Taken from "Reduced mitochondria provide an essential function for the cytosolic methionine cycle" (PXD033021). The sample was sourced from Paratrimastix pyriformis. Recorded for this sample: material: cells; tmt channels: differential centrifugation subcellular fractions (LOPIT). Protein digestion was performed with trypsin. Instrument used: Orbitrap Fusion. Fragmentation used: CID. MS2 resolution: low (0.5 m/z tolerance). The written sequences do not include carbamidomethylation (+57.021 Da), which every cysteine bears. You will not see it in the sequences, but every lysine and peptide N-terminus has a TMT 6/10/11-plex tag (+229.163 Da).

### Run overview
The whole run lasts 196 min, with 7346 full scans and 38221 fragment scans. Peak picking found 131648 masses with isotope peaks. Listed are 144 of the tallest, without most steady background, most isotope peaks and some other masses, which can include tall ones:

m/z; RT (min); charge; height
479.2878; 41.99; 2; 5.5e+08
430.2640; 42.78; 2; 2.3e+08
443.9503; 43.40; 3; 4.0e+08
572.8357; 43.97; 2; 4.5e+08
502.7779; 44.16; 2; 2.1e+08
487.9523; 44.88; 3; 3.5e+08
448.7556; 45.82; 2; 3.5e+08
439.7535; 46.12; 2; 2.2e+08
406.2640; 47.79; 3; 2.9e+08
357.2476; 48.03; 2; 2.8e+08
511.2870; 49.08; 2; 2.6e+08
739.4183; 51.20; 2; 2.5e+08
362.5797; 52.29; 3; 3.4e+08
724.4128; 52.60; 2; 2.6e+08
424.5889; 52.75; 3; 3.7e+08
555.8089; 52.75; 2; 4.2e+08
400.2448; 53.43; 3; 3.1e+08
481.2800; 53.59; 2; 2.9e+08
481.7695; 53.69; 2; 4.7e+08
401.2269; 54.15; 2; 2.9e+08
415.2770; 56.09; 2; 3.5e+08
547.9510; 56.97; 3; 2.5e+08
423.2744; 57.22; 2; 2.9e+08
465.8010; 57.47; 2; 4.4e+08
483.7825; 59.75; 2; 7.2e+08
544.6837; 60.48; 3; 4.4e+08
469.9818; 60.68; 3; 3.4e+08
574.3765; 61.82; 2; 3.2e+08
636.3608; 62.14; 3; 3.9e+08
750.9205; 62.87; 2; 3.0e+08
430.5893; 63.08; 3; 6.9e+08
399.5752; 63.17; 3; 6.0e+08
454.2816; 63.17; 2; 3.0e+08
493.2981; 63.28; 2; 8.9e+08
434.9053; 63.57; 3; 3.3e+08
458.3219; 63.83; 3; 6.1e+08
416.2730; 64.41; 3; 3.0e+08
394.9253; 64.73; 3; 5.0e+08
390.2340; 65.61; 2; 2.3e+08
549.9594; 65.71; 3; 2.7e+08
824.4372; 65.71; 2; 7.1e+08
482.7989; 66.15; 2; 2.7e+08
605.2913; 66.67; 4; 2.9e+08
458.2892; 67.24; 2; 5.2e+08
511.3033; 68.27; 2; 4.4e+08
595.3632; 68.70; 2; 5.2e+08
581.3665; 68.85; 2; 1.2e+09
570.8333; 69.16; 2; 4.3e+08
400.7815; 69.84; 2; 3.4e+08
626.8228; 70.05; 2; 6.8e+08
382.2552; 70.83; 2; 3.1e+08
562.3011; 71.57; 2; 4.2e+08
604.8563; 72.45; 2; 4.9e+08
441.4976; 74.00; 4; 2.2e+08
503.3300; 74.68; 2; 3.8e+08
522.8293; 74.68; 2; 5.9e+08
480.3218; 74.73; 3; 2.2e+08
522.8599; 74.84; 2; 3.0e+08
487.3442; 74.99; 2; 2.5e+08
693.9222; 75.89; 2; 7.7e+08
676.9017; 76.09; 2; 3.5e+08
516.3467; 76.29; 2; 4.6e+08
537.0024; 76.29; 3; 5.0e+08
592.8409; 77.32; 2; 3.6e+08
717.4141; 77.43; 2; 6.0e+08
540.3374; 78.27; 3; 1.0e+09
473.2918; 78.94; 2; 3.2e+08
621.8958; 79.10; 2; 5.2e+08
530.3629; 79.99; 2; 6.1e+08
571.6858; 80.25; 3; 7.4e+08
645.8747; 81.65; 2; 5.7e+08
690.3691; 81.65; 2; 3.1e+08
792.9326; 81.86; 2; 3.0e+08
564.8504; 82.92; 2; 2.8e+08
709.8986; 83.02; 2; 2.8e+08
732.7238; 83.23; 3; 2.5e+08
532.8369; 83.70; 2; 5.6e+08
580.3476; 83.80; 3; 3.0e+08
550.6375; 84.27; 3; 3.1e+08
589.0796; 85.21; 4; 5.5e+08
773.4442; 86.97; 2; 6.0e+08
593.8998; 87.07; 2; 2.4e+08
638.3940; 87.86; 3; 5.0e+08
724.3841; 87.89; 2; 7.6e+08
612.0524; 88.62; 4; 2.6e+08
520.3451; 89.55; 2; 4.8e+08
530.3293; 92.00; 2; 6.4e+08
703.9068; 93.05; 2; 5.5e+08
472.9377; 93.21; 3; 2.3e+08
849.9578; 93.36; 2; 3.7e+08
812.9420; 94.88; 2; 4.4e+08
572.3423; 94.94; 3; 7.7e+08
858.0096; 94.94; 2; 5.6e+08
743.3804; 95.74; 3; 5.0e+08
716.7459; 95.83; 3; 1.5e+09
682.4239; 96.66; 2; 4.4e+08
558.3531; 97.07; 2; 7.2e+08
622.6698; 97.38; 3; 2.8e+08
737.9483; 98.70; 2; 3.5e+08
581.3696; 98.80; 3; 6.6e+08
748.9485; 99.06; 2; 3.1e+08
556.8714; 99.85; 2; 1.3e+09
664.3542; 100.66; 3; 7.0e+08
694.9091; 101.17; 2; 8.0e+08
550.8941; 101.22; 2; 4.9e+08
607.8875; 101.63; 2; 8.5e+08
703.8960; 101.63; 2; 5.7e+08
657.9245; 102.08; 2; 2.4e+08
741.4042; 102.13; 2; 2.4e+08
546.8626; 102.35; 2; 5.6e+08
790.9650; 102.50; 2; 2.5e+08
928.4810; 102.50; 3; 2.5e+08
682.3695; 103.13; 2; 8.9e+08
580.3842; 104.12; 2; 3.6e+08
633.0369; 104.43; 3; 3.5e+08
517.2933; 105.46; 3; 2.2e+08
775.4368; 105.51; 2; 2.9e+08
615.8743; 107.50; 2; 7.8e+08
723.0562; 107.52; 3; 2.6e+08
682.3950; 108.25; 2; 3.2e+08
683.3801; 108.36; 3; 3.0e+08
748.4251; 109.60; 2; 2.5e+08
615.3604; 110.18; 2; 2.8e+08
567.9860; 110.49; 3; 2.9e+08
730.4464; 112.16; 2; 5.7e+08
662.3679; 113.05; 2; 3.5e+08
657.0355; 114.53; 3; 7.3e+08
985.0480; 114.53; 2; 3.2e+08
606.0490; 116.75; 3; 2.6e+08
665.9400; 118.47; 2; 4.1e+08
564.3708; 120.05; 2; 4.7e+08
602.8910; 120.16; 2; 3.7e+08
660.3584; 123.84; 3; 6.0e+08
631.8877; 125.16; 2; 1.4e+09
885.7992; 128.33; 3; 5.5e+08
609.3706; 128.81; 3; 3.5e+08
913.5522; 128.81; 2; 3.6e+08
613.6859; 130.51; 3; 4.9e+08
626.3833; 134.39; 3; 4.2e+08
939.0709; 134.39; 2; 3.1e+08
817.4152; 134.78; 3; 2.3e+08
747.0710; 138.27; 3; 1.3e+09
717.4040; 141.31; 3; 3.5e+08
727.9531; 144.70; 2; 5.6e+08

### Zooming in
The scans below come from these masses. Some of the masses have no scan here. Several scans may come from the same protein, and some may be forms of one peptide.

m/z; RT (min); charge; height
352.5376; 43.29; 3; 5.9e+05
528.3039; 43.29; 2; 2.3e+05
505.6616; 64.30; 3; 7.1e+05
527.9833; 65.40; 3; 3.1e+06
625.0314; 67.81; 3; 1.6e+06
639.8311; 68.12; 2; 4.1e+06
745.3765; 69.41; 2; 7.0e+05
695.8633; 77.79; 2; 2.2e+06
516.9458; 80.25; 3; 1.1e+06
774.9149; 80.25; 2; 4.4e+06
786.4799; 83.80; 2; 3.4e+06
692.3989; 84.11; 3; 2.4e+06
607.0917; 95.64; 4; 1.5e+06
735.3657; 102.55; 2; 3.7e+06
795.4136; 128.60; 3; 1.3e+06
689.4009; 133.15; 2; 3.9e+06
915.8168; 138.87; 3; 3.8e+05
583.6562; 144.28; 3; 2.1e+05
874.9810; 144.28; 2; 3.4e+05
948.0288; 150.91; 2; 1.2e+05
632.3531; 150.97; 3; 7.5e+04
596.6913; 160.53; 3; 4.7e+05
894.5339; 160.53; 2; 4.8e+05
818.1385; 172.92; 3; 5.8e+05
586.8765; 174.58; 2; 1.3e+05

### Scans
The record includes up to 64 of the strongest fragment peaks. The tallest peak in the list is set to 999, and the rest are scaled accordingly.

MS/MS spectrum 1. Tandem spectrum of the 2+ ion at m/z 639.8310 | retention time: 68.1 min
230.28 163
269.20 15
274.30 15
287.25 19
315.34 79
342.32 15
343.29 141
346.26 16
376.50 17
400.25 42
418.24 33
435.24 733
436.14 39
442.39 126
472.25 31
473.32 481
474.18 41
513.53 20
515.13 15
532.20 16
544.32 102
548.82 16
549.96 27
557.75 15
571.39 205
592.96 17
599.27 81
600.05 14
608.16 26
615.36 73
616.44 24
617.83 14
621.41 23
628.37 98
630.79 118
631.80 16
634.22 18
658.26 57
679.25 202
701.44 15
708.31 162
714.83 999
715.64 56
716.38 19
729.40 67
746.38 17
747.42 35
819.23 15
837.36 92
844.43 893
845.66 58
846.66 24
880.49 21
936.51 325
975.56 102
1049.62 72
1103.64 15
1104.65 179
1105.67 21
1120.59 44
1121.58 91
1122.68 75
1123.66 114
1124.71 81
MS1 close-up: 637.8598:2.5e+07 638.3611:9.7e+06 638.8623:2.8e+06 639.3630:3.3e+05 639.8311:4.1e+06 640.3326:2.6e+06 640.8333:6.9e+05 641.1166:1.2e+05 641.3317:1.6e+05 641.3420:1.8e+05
What it could be:
- IVESADMER - 99%
From: non-specific serine/threonine protein kinase (PAPYR_10385, A0ABQ8UBR8)
Annotated peaks:
b6: 844.43
y3: 435.24
y8: 936.51
b3: 571.39
b8: 1104.65
y6: 708.31
b1: 343.29
b2: 442.39
parent-H2O²⁺: 630.79
b7: 975.56
y7: 837.36
a1: 315.34
b5: 729.40
y3 isotope: 436.14
y3-NH3: 418.24
y5: 621.41
b8 isotope: 1105.67

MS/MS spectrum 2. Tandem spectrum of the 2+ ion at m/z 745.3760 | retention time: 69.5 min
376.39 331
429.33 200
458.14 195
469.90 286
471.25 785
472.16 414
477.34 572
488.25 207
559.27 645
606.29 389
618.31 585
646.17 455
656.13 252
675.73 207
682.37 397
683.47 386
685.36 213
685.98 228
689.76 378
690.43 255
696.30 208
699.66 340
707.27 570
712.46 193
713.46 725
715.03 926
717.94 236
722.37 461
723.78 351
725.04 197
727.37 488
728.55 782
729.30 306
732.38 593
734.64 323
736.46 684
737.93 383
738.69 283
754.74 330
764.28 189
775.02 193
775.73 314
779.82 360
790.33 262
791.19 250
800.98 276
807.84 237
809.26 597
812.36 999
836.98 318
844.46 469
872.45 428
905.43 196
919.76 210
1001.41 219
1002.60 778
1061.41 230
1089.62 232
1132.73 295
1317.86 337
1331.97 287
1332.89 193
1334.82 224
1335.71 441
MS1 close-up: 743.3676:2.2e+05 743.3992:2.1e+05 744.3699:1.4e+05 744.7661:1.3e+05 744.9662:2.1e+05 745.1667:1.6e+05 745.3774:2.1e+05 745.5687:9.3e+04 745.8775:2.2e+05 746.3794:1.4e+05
What it could be:
- GAAGCPEGCLLR - 90%
From: 3'-5' exonuclease domain-containing protein (PAPYR_2681, A0ABQ8UNW7)
Annotated peaks:
parent-H2O²⁺: 736.46
y5: 618.31
y7: 844.46
b5: 646.17
b7: 872.45
y10: 1132.73
b9: 1089.62
y9: 1061.41
b3: 429.33

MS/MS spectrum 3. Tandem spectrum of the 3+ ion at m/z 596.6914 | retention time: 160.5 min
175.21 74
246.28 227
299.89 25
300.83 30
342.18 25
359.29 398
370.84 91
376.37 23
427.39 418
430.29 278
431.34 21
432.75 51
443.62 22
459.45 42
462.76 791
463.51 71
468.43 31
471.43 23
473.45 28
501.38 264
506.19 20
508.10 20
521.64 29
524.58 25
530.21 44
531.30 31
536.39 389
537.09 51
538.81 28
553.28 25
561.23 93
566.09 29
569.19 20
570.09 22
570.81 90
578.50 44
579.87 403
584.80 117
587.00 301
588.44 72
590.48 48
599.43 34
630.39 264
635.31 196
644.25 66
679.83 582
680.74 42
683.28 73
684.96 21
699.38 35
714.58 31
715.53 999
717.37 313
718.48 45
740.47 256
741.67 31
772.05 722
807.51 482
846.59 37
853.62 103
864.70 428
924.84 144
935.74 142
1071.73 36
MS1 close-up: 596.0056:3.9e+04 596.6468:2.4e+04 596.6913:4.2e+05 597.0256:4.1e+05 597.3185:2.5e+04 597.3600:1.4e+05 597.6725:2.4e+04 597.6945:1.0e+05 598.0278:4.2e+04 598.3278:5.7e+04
What it could be:
- ALGVLGLAFSEAALAR - 99%
From: 3'-5' exonuclease domain-containing protein (PAPYR_2681, A0ABQ8UNW7)
Annotated peaks:
b13²⁺: 715.53
b8²⁺: 462.76
b14²⁺: 772.05
b12²⁺: 679.83
b15²⁺: 807.51
y8: 864.70
b7²⁺: 427.39
b10²⁺: 579.87
y3: 359.29
b9²⁺: 536.39
y7: 717.37
y4: 430.29
y5: 501.38
y6: 630.39
b6: 740.47
y2: 246.28
b11-H2O²⁺: 635.31
b8: 924.84
y9: 935.74
b7: 853.62
b6²⁺: 370.84
b10-H2O²⁺: 570.81
y1: 175.21
y8²⁺: 432.75
y7 isotope: 718.48
b9: 1071.73
y7-H2O: 699.38
y9²⁺: 468.43
b6 isotope: 741.67
b3: 471.43
y4 isotope: 431.34

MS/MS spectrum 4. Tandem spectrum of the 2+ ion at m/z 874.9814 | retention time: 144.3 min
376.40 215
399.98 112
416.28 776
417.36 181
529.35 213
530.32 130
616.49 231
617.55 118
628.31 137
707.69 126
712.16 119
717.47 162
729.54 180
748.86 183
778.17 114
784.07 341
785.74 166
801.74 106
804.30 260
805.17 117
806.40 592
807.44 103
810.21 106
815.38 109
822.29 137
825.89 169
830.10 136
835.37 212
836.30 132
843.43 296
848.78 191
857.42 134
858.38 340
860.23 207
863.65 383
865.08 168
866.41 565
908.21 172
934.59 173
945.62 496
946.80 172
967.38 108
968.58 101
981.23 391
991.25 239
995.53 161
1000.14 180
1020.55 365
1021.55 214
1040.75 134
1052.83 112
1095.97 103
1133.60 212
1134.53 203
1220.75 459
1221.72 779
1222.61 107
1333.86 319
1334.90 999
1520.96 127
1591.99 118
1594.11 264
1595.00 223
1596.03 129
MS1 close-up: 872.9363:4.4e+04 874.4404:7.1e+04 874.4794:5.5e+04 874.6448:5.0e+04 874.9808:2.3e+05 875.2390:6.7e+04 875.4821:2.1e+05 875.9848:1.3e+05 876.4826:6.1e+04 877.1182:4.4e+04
What it could be:
- WLSISEFQIPGSR - 99%
From: Membrane protein YdfJ (PAPYR_6054, A0ABQ8UNB8)
Annotated peaks:
y4 or b1: 416.28
parent-H2O²⁺: 866.41
b6: 945.62
y11 or b8: 1220.75
y9: 1020.55
y12: 1333.86
b3: 616.49
y9 isotope: 1021.55
y5 or b2: 529.35
y10: 1133.60
b4: 729.54
b6 isotope: 946.80
b3 isotope: 617.55

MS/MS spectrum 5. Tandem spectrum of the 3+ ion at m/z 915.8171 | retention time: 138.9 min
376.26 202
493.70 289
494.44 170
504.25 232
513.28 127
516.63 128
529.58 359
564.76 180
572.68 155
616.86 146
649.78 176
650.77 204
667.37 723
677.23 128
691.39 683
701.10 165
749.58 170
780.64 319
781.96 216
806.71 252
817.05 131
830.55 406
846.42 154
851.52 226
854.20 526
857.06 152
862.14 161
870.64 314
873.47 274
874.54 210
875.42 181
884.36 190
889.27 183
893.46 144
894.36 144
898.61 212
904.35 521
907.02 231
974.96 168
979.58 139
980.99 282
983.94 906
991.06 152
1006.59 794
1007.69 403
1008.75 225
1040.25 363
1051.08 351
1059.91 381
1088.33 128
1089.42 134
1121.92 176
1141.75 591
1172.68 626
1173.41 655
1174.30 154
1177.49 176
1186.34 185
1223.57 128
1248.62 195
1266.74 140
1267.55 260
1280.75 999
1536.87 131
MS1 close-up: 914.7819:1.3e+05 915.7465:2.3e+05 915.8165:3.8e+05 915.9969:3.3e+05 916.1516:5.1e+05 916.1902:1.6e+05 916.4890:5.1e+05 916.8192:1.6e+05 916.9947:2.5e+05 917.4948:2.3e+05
What it could be:
- ALVCGYLPFEDGNTQALYQK - 99%
From: non-specific serine/threonine protein kinase (PAPYR_10385, A0ABQ8UBR8)
Annotated peaks:
b16²⁺: 983.94
b7: 1006.59
y3: 667.37
b7 isotope: 1007.69
b17²⁺: 1040.25
y4: 780.64
y13²⁺: 870.64
y2: 504.25
y5: 851.52
y1: 376.26
b14²⁺: 884.36
b18²⁺: 1121.92
b6: 893.46
y6: 979.58
y19²⁺: 1223.57
b3: 513.28

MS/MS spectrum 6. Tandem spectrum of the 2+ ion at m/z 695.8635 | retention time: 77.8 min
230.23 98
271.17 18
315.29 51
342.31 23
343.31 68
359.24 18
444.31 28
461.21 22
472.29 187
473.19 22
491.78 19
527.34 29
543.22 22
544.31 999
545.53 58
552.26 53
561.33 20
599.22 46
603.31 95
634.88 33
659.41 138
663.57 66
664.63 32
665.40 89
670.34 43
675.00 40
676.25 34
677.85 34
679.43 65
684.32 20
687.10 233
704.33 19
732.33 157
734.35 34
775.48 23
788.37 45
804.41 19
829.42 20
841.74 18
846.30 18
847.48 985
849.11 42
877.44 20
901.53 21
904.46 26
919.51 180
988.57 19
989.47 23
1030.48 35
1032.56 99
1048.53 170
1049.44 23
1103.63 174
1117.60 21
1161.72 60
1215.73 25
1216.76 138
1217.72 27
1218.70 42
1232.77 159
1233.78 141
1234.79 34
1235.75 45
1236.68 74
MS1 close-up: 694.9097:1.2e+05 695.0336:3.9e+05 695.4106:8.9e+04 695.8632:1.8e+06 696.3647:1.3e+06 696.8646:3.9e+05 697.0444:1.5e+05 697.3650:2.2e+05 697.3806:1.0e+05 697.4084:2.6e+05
What it could be:
- LEMEDGQAIR - 99%
From: ERAD-associated E3 ubiquitin-protein ligase HRD1A (PAPYR_4131, A0ABQ8UN66)
Annotated peaks:
y5: 544.31
b5: 847.48
parent-H2O²⁺: 687.10
b2: 472.29
y8: 919.51
b8: 1103.63
y9: 1048.53
b4: 732.33
y6: 659.41
b9: 1216.76
b7: 1032.56
b3: 603.31
b1: 343.31
a1: 315.29
y7: 788.37
y9-H2O: 1030.48
y5-NH3: 527.34
a2: 444.31
b9 isotope: 1217.72
b6: 904.46
y9 isotope: 1049.44
y3-NH3: 342.31
b2 isotope: 473.19
y8-H2O: 901.53
b5-H2O: 829.42
y3: 359.24

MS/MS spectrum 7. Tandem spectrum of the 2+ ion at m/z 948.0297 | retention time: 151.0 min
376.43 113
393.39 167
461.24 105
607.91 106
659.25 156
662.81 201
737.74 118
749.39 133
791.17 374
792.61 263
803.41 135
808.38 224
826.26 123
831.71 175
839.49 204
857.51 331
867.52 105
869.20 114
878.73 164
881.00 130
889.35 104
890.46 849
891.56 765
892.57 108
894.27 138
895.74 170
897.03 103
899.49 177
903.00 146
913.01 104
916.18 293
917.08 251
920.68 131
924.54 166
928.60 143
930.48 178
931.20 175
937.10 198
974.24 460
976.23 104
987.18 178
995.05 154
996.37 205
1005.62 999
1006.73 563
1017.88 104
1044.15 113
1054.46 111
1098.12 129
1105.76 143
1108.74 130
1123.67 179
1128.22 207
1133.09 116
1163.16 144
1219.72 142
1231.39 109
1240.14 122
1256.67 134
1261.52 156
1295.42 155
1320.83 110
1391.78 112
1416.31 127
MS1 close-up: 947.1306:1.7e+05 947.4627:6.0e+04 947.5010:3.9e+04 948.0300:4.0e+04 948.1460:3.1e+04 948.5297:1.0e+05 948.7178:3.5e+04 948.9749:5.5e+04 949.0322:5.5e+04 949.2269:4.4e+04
What it could be:
- YIGLDVDPTSLAFVR - 90%
From: Ubiquitin thioesterase OTU1 (PAPYR_6932, A0ABQ8UE52)
Annotated peaks:
y9: 1005.62
y8 or b6: 890.46
y9 isotope: 1006.73
b5: 791.17
b1: 393.39
y11: 1219.72

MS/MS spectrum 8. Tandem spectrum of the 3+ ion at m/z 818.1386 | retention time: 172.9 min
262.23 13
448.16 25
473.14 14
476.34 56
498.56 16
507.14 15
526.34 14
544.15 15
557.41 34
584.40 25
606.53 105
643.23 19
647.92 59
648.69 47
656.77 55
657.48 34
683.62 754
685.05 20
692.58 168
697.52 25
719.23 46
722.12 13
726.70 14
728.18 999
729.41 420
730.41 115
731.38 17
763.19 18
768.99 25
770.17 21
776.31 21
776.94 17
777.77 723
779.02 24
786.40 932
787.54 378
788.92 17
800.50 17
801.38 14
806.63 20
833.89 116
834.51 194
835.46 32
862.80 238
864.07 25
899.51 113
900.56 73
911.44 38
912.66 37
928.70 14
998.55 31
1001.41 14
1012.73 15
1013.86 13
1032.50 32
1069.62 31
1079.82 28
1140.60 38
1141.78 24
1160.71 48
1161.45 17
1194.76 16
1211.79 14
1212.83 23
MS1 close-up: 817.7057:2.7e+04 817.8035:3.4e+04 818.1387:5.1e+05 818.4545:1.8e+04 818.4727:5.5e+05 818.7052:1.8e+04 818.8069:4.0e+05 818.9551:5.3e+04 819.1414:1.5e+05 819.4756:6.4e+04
What it could be:
- QLLLDVTQATAAVLGPELQSR - 99%
From: 3'-5' exonuclease domain-containing protein (PAPYR_2681, A0ABQ8UNW7)
Annotated peaks:
b12²⁺: 728.18
y7: 786.40
b11-H2O²⁺: 683.62
b13²⁺: 777.77
y6: 729.41
y7 isotope: 787.54
b15²⁺: 862.80
b11²⁺: 692.58
b14²⁺: 833.89
y6 isotope: 730.41
y8: 899.51
b9²⁺: 606.53
y8 isotope: 900.56
y10: 1069.62
y9: 998.55
b3: 584.40
b4: 697.52

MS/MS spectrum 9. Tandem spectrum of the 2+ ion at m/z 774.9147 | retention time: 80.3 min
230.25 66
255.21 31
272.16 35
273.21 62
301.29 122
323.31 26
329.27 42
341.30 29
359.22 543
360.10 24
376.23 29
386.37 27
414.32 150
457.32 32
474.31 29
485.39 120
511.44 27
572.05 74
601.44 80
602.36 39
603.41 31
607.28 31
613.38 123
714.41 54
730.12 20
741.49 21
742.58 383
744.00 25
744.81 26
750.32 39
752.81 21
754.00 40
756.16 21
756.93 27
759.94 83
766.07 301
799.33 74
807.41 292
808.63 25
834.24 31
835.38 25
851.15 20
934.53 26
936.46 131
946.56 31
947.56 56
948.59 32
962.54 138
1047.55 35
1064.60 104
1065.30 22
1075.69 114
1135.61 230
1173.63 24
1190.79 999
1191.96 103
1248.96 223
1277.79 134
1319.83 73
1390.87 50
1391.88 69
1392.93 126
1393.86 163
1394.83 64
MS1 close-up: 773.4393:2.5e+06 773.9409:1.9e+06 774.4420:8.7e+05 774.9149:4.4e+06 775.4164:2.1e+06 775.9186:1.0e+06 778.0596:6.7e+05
What it could be:
- ALAQEGYLDSPR - 99%
From: Protein kinase domain-containing protein (PAPYR_478, A0ABQ8UTN7)
Annotated peaks:
b9: 1190.79
y3: 359.22
b5: 742.58
parent-H2O²⁺: 766.07
y7: 807.41
y10: 1135.61
b2: 414.32
b7: 962.54
b10: 1277.79
y8: 936.46
b4: 613.38
b1: 301.29
b3: 485.39
b8: 1075.69
y9: 1064.60
b9 isotope: 1191.96
a1: 273.21
a5: 714.41
y9-NH3: 1047.55
y2: 272.16
y2-NH3: 255.21
y3-H2O: 341.30
y4: 474.31
a2: 386.37
a7: 934.53
b9-NH3: 1173.63
y3 isotope: 360.10

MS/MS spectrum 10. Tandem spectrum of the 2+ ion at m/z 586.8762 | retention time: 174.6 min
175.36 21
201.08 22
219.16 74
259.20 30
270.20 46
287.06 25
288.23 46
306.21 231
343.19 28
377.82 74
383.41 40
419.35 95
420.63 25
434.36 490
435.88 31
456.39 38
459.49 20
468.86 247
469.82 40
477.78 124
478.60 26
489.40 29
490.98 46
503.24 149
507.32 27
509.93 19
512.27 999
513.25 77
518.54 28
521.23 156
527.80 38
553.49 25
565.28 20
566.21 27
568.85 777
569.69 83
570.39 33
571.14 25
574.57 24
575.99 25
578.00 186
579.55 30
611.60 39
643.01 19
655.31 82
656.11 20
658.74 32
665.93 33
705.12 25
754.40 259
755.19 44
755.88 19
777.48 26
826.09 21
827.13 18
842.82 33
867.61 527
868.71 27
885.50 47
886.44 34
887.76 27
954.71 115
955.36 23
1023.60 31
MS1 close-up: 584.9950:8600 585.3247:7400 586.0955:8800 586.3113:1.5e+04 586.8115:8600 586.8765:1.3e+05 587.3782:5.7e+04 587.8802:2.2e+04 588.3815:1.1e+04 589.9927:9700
What it could be: no confident match

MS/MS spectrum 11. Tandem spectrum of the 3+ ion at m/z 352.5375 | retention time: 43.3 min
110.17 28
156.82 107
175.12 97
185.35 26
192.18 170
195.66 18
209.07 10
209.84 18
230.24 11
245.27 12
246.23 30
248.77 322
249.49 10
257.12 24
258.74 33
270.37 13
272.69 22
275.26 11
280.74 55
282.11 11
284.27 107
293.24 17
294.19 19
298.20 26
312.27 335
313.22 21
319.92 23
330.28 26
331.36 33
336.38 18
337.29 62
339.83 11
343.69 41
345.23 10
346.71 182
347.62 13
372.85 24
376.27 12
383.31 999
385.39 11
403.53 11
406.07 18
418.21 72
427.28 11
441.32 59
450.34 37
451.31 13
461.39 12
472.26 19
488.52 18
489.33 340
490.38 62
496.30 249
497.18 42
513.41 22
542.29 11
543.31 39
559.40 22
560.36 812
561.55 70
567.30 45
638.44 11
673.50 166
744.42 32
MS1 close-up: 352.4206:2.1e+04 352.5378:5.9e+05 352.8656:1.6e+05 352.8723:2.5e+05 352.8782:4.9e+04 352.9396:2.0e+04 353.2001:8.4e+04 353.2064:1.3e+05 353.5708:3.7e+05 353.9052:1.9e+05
What it could be:
- GMAALAHR - 99%
From: 3'-5' exonuclease domain-containing protein (PAPYR_2681, A0ABQ8UNW7)
Annotated peaks:
y3: 383.31
b4: 560.36
b3: 489.33
y2: 312.27
y4²⁺: 248.77
y4: 496.30
parent-H2O³⁺: 346.71
y3²⁺: 192.18
b5: 673.50
y5²⁺: 284.27
y2²⁺: 156.82
y1: 175.12
b2: 418.21
b4 isotope: 561.55
b5²⁺: 337.29
b3 isotope: 490.38
b7²⁺: 441.32
b4²⁺: 280.74
y5: 567.30
y4 isotope: 497.18
b6: 744.42
imm H: 110.17
b6²⁺: 372.85
y6²⁺: 319.92

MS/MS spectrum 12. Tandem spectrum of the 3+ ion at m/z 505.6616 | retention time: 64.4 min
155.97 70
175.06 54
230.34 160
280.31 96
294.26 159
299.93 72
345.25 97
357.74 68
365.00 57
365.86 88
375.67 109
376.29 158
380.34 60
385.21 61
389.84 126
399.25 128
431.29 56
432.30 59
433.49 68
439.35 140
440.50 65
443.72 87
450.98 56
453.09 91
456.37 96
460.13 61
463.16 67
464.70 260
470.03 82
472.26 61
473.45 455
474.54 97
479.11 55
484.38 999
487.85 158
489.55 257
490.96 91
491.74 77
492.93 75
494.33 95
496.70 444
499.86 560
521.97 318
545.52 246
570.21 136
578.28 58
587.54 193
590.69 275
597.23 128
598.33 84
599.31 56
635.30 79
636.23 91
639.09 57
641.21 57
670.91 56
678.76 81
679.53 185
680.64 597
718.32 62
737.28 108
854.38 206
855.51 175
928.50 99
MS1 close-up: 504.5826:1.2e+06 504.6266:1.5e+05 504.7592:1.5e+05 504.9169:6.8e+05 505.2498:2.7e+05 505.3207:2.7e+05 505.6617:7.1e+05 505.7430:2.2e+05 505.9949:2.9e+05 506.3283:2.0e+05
What it could be:
- KPLMNPK - 95%
From: Membrane protein YdfJ (PAPYR_6054, A0ABQ8UNB8)
Annotated peaks:
parent-H2O³⁺: 499.86
y2: 473.45
b5²⁺: 521.97
y6²⁺ or b4²⁺: 464.70
y3 or b1: 587.54
b1²⁺ or y3²⁺: 294.26
y1: 376.29
y6 or b4: 928.50
y2 isotope: 474.54
y4: 718.32

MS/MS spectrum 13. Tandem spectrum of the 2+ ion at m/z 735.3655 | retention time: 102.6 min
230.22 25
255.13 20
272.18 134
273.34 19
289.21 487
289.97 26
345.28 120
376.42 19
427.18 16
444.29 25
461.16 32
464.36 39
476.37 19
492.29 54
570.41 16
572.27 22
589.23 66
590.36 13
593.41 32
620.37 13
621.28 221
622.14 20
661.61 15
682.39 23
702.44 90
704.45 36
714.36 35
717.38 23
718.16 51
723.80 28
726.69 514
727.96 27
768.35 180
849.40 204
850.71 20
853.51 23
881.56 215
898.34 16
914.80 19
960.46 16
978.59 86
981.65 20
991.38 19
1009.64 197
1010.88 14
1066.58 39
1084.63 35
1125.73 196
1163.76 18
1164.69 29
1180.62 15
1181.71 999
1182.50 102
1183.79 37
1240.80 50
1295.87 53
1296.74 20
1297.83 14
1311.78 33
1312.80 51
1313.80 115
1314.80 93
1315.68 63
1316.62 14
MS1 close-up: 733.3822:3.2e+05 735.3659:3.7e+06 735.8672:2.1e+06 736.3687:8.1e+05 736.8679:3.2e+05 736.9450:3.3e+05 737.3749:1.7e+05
What it could be:
- DFEFLQGDNR - 99%
From: Rho termination factor N-terminal domain-containing protein (PAPYR_10508, A0ABQ8UA03)
Annotated peaks:
b8: 1181.71
parent-H2O²⁺: 726.69
y2: 289.21
b3: 621.28
b5: 881.56
y7: 849.40
b6: 1009.64
y9: 1125.73
b4: 768.35
y2-NH3: 272.18
b1: 345.28
y6: 702.44
y8: 978.59
y5: 589.23
b2: 492.29
b9: 1295.87
a2: 464.36
b7: 1066.58
a3: 593.41
y4: 461.16
b8-NH3: 1164.69
y4-NH3: 444.29
a5: 853.51
y5-NH3: 572.27
b3 isotope: 622.14
b9 isotope: 1296.74
y5 isotope: 590.36

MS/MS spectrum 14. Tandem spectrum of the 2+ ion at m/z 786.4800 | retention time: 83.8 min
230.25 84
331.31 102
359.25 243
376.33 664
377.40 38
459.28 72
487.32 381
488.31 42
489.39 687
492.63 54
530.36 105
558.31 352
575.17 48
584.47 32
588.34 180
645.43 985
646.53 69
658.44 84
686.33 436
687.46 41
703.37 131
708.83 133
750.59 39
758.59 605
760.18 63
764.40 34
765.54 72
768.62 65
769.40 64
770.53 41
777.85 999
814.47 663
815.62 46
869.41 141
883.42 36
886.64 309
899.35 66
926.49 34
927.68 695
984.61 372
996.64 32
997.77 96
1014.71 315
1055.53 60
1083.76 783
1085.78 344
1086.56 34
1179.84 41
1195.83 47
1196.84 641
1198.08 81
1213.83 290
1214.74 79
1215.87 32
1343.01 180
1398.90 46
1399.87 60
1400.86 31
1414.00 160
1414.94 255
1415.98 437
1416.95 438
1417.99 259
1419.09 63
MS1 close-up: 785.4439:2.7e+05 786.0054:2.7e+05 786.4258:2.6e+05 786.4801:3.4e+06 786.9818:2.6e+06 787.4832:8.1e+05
What it could be:
- EQAQQLGVLK - 99%
From: Protein kinase domain-containing protein (PAPYR_478, A0ABQ8UTN7)
Annotated peaks:
parent-H2O²⁺: 777.85
y4: 645.43
b8: 1083.76
b6: 927.68
y2: 489.39
y1: 376.33
b5: 814.47
b9: 1196.84
y5: 758.59
b4: 686.33
b2: 487.32
b7: 984.61
b3: 558.31
y8: 1085.78
y7: 1014.71
y6: 886.64
y9: 1213.83
b1: 359.25
y3: 588.34
a3: 530.36
a1: 331.31
y7-NH3: 997.77
a4: 658.44
y9 isotope: 1214.74
a2: 459.28
y4 isotope: 646.53
y9-H2O: 1195.83
b5 isotope: 815.62
b2 isotope: 488.31
b9-NH3: 1179.84
b4 isotope: 687.46
y1 isotope: 377.40
y7-H2O: 996.64

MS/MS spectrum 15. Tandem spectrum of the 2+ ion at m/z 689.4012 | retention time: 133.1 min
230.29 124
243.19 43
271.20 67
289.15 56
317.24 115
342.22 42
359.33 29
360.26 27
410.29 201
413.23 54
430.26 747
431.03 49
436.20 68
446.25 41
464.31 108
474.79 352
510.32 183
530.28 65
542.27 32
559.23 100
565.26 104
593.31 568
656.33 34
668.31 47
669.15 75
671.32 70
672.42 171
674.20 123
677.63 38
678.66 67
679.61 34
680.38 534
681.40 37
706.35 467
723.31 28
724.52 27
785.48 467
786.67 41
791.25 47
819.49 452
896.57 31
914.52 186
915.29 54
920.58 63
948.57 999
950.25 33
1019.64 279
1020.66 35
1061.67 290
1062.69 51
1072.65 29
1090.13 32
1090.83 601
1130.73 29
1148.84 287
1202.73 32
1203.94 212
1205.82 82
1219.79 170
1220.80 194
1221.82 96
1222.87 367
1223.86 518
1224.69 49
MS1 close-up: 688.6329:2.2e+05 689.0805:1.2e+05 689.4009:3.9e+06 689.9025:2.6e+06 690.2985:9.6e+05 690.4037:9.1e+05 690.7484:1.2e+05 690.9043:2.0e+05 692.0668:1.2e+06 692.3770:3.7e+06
What it could be:
- SFELLEAALR - 99%
From: 3'-5' exonuclease domain-containing protein (PAPYR_2681, A0ABQ8UNW7)
Annotated peaks:
b6: 948.57
y4: 430.26
b3: 593.31
parent-H2O²⁺: 680.38
b4: 706.35
y7: 785.48
b5: 819.49
y9: 1061.67
b7: 1019.64
y8: 914.52
y6: 672.42
b1: 317.24
b2: 464.31
a3: 565.26
y5: 559.23
a6: 920.58
a1: 289.15
y4-NH3: 413.23
y3-NH3: 342.22
b2-H2O: 446.25
y7 isotope: 786.67
b7 isotope: 1020.66
y5-NH3: 542.27
y8-H2O: 896.57
y3: 359.33
b8-H2O: 1072.65

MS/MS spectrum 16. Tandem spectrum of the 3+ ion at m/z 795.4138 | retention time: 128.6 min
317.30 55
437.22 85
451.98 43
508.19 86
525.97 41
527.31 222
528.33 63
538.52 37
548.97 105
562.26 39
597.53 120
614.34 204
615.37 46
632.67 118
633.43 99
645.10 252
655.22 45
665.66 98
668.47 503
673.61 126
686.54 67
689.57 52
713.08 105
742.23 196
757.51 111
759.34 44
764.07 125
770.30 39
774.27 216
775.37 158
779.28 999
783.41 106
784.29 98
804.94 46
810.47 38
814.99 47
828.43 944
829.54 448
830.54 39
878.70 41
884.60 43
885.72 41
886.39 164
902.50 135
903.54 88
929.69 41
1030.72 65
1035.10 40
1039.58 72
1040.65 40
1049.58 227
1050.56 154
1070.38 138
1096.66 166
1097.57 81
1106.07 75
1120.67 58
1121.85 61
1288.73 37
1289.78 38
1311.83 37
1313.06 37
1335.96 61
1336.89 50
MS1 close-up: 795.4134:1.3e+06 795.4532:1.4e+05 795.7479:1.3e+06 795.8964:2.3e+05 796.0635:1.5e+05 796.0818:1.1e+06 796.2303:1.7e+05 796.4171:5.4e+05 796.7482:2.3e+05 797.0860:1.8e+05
What it could be:
- DLLDAAPGGGPAAFQCSPLAAR - 99%
From: 3'-5' exonuclease domain-containing protein (PAPYR_2681, A0ABQ8UNW7)
Annotated peaks:
y16²⁺: 779.28
b6: 828.43
b13²⁺: 668.47
b6 isotope: 829.54
y12²⁺: 645.10
y9: 1049.58
y5: 527.31
y7: 774.27
y6: 614.34
b14²⁺: 742.23
b10: 1096.66
b16²⁺: 886.39
y9 isotope: 1050.56
b20²⁺: 1070.38
y8: 902.50
y13²⁺: 673.61
b11²⁺: 597.53
b12²⁺: 632.67
b5: 757.51
b10²⁺: 548.97
y8 isotope: 903.54
b10 isotope: 1097.57
b9: 1039.58
b4: 686.54
y5 isotope: 528.33
y10: 1120.67
y6 isotope: 615.37
y8²⁺: 451.98
y8-H2O: 884.60
b17²⁺: 929.69
b9 isotope: 1040.65
b6-H2O: 810.47
y12: 1288.73

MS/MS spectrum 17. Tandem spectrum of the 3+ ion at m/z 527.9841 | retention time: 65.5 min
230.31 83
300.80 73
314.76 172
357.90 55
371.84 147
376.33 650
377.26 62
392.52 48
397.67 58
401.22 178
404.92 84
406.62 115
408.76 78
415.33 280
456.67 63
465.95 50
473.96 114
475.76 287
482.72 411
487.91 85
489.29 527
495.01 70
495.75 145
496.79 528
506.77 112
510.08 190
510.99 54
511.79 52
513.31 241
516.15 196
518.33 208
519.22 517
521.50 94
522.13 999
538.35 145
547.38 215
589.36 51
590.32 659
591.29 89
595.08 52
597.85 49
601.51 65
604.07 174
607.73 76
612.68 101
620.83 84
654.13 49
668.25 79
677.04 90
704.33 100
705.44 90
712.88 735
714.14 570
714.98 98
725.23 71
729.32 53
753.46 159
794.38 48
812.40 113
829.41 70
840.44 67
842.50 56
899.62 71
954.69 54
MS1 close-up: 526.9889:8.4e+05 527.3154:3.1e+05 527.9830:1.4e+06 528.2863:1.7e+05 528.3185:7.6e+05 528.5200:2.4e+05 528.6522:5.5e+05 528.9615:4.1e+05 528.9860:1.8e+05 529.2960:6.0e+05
What it could be:
- RLENSYTLK - 99%
From: non-specific serine/threonine protein kinase (PAPYR_10385, A0ABQ8UBR8)
Annotated peaks:
parent-H2O³⁺: 522.13
y3: 590.32
y1: 376.33
b6²⁺: 496.79
y2: 489.29
b5²⁺: 415.33
b7²⁺: 547.38
b8²⁺: 604.07
b3²⁺: 314.76
y4: 753.46
b4²⁺: 371.84
b7-H2O²⁺: 538.35
y3 isotope: 591.29
b6-H2O²⁺: 487.91
b5: 829.41
y5: 840.44
y6: 954.69

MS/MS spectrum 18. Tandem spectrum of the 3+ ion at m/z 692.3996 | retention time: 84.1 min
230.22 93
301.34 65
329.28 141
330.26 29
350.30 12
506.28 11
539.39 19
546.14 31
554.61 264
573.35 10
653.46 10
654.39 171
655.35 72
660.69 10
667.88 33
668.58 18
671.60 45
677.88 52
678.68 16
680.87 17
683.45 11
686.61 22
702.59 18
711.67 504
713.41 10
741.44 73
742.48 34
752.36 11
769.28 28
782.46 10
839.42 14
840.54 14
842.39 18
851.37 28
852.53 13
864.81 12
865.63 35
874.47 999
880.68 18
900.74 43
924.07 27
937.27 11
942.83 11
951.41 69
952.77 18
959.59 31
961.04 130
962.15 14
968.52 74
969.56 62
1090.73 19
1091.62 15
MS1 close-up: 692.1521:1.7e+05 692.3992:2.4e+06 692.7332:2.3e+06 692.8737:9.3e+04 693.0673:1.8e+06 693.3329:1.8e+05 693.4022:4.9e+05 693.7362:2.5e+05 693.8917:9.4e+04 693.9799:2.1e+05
What it could be:
- VPIDGAGEPIRPAPTVTR - 99%
From: 3'-5' exonuclease domain-containing protein (PAPYR_2681, A0ABQ8UNW7)
Annotated peaks:
y17²⁺: 874.47
y14²⁺: 711.67
y10²⁺: 554.61
b4: 654.39
b1: 329.28
b8: 968.52
y7: 741.44
b4 isotope: 655.35
a1: 301.34
b16²⁺: 900.74
y7 isotope: 742.48
b11²⁺: 667.88
parent-H2O³⁺: 686.61

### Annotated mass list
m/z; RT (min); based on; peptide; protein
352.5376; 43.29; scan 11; GMAALAHR; 3'-5' exonuclease domain-containing protein (A0ABQ8UNW7)
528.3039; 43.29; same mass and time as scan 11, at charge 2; GMAALAHR; 3'-5' exonuclease domain-containing protein (A0ABQ8UNW7)
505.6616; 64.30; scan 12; KPLMNPK; Membrane protein YdfJ (A0ABQ8UNB8)
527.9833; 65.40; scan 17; RLENSYTLK; non-specific serine/threonine protein kinase (A0ABQ8UBR8)
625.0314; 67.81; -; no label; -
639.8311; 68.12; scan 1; IVESADMER; non-specific serine/threonine protein kinase (A0ABQ8UBR8)
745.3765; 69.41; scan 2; GAAGCPEGCLLR; 3'-5' exonuclease domain-containing protein (A0ABQ8UNW7)
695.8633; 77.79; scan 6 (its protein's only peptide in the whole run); LEMEDGQAIR; ERAD-associated E3 ubiquitin-protein ligase HRD1A (A0ABQ8UN66) (rests on one peptide)
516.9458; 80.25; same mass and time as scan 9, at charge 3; ALAQEGYLDSPR; Protein kinase domain-containing protein (A0ABQ8UTN7)
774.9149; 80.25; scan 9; ALAQEGYLDSPR; Protein kinase domain-containing protein (A0ABQ8UTN7)
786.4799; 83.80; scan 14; EQAQQLGVLK; Protein kinase domain-containing protein (A0ABQ8UTN7)
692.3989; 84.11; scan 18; VPIDGAGEPIRPAPTVTR; 3'-5' exonuclease domain-containing protein (A0ABQ8UNW7)
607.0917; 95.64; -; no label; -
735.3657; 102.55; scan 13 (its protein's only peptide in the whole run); DFEFLQGDNR; Rho termination factor N-terminal domain-containing protein (A0ABQ8UA03) (rests on one peptide)
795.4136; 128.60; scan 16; DLLDAAPGGGPAAFQCSPLAAR; 3'-5' exonuclease domain-containing protein (A0ABQ8UNW7)
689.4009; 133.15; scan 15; SFELLEAALR; 3'-5' exonuclease domain-containing protein (A0ABQ8UNW7)
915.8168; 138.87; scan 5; ALVCGYLPFEDGNTQALYQK; non-specific serine/threonine protein kinase (A0ABQ8UBR8)
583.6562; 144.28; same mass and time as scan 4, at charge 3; WLSISEFQIPGSR; Membrane protein YdfJ (A0ABQ8UNB8)
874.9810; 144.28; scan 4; WLSISEFQIPGSR; Membrane protein YdfJ (A0ABQ8UNB8)
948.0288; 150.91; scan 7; YIGLDVDPTSLAFVR; Ubiquitin thioesterase OTU1 (A0ABQ8UE52)
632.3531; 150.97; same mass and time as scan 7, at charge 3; YIGLDVDPTSLAFVR; Ubiquitin thioesterase OTU1 (A0ABQ8UE52)
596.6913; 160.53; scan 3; ALGVLGLAFSEAALAR; 3'-5' exonuclease domain-containing protein (A0ABQ8UNW7)
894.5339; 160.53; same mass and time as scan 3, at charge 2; ALGVLGLAFSEAALAR; 3'-5' exonuclease domain-containing protein (A0ABQ8UNW7)
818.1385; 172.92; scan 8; QLLLDVTQATAAVLGPELQSR; 3'-5' exonuclease domain-containing protein (A0ABQ8UNW7)
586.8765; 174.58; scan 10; no label; -

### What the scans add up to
- Scans 1, 5 and 17: 3 peptides of non-specific serine/threonine protein kinase (PAPYR_10385, A0ABQ8UBR8). These scans cover residues 74-82, 228-247 and 846-854 of its 905 residues.
- Scans 2, 3, 8, 11, 15, 16 and 18: 7 peptides of 3'-5' exonuclease domain-containing protein (PAPYR_2681, A0ABQ8UNW7). These scans cover residues 127-136, 1277-1284, 1628-1643, 2097-2117, 2271-2282, 2301-2322 and 2391-2408 of its 2541 residues.
- Scans 4 and 12: 2 peptides of Membrane protein YdfJ (PAPYR_6054, A0ABQ8UNB8). These scans cover residues 824-836 and 1384-1390 of its 1465 residues.
- Scans 9 and 14: 2 peptides of Protein kinase domain-containing protein (PAPYR_478, A0ABQ8UTN7). These scans cover residues 281-290 and 308-319 of its 509 residues.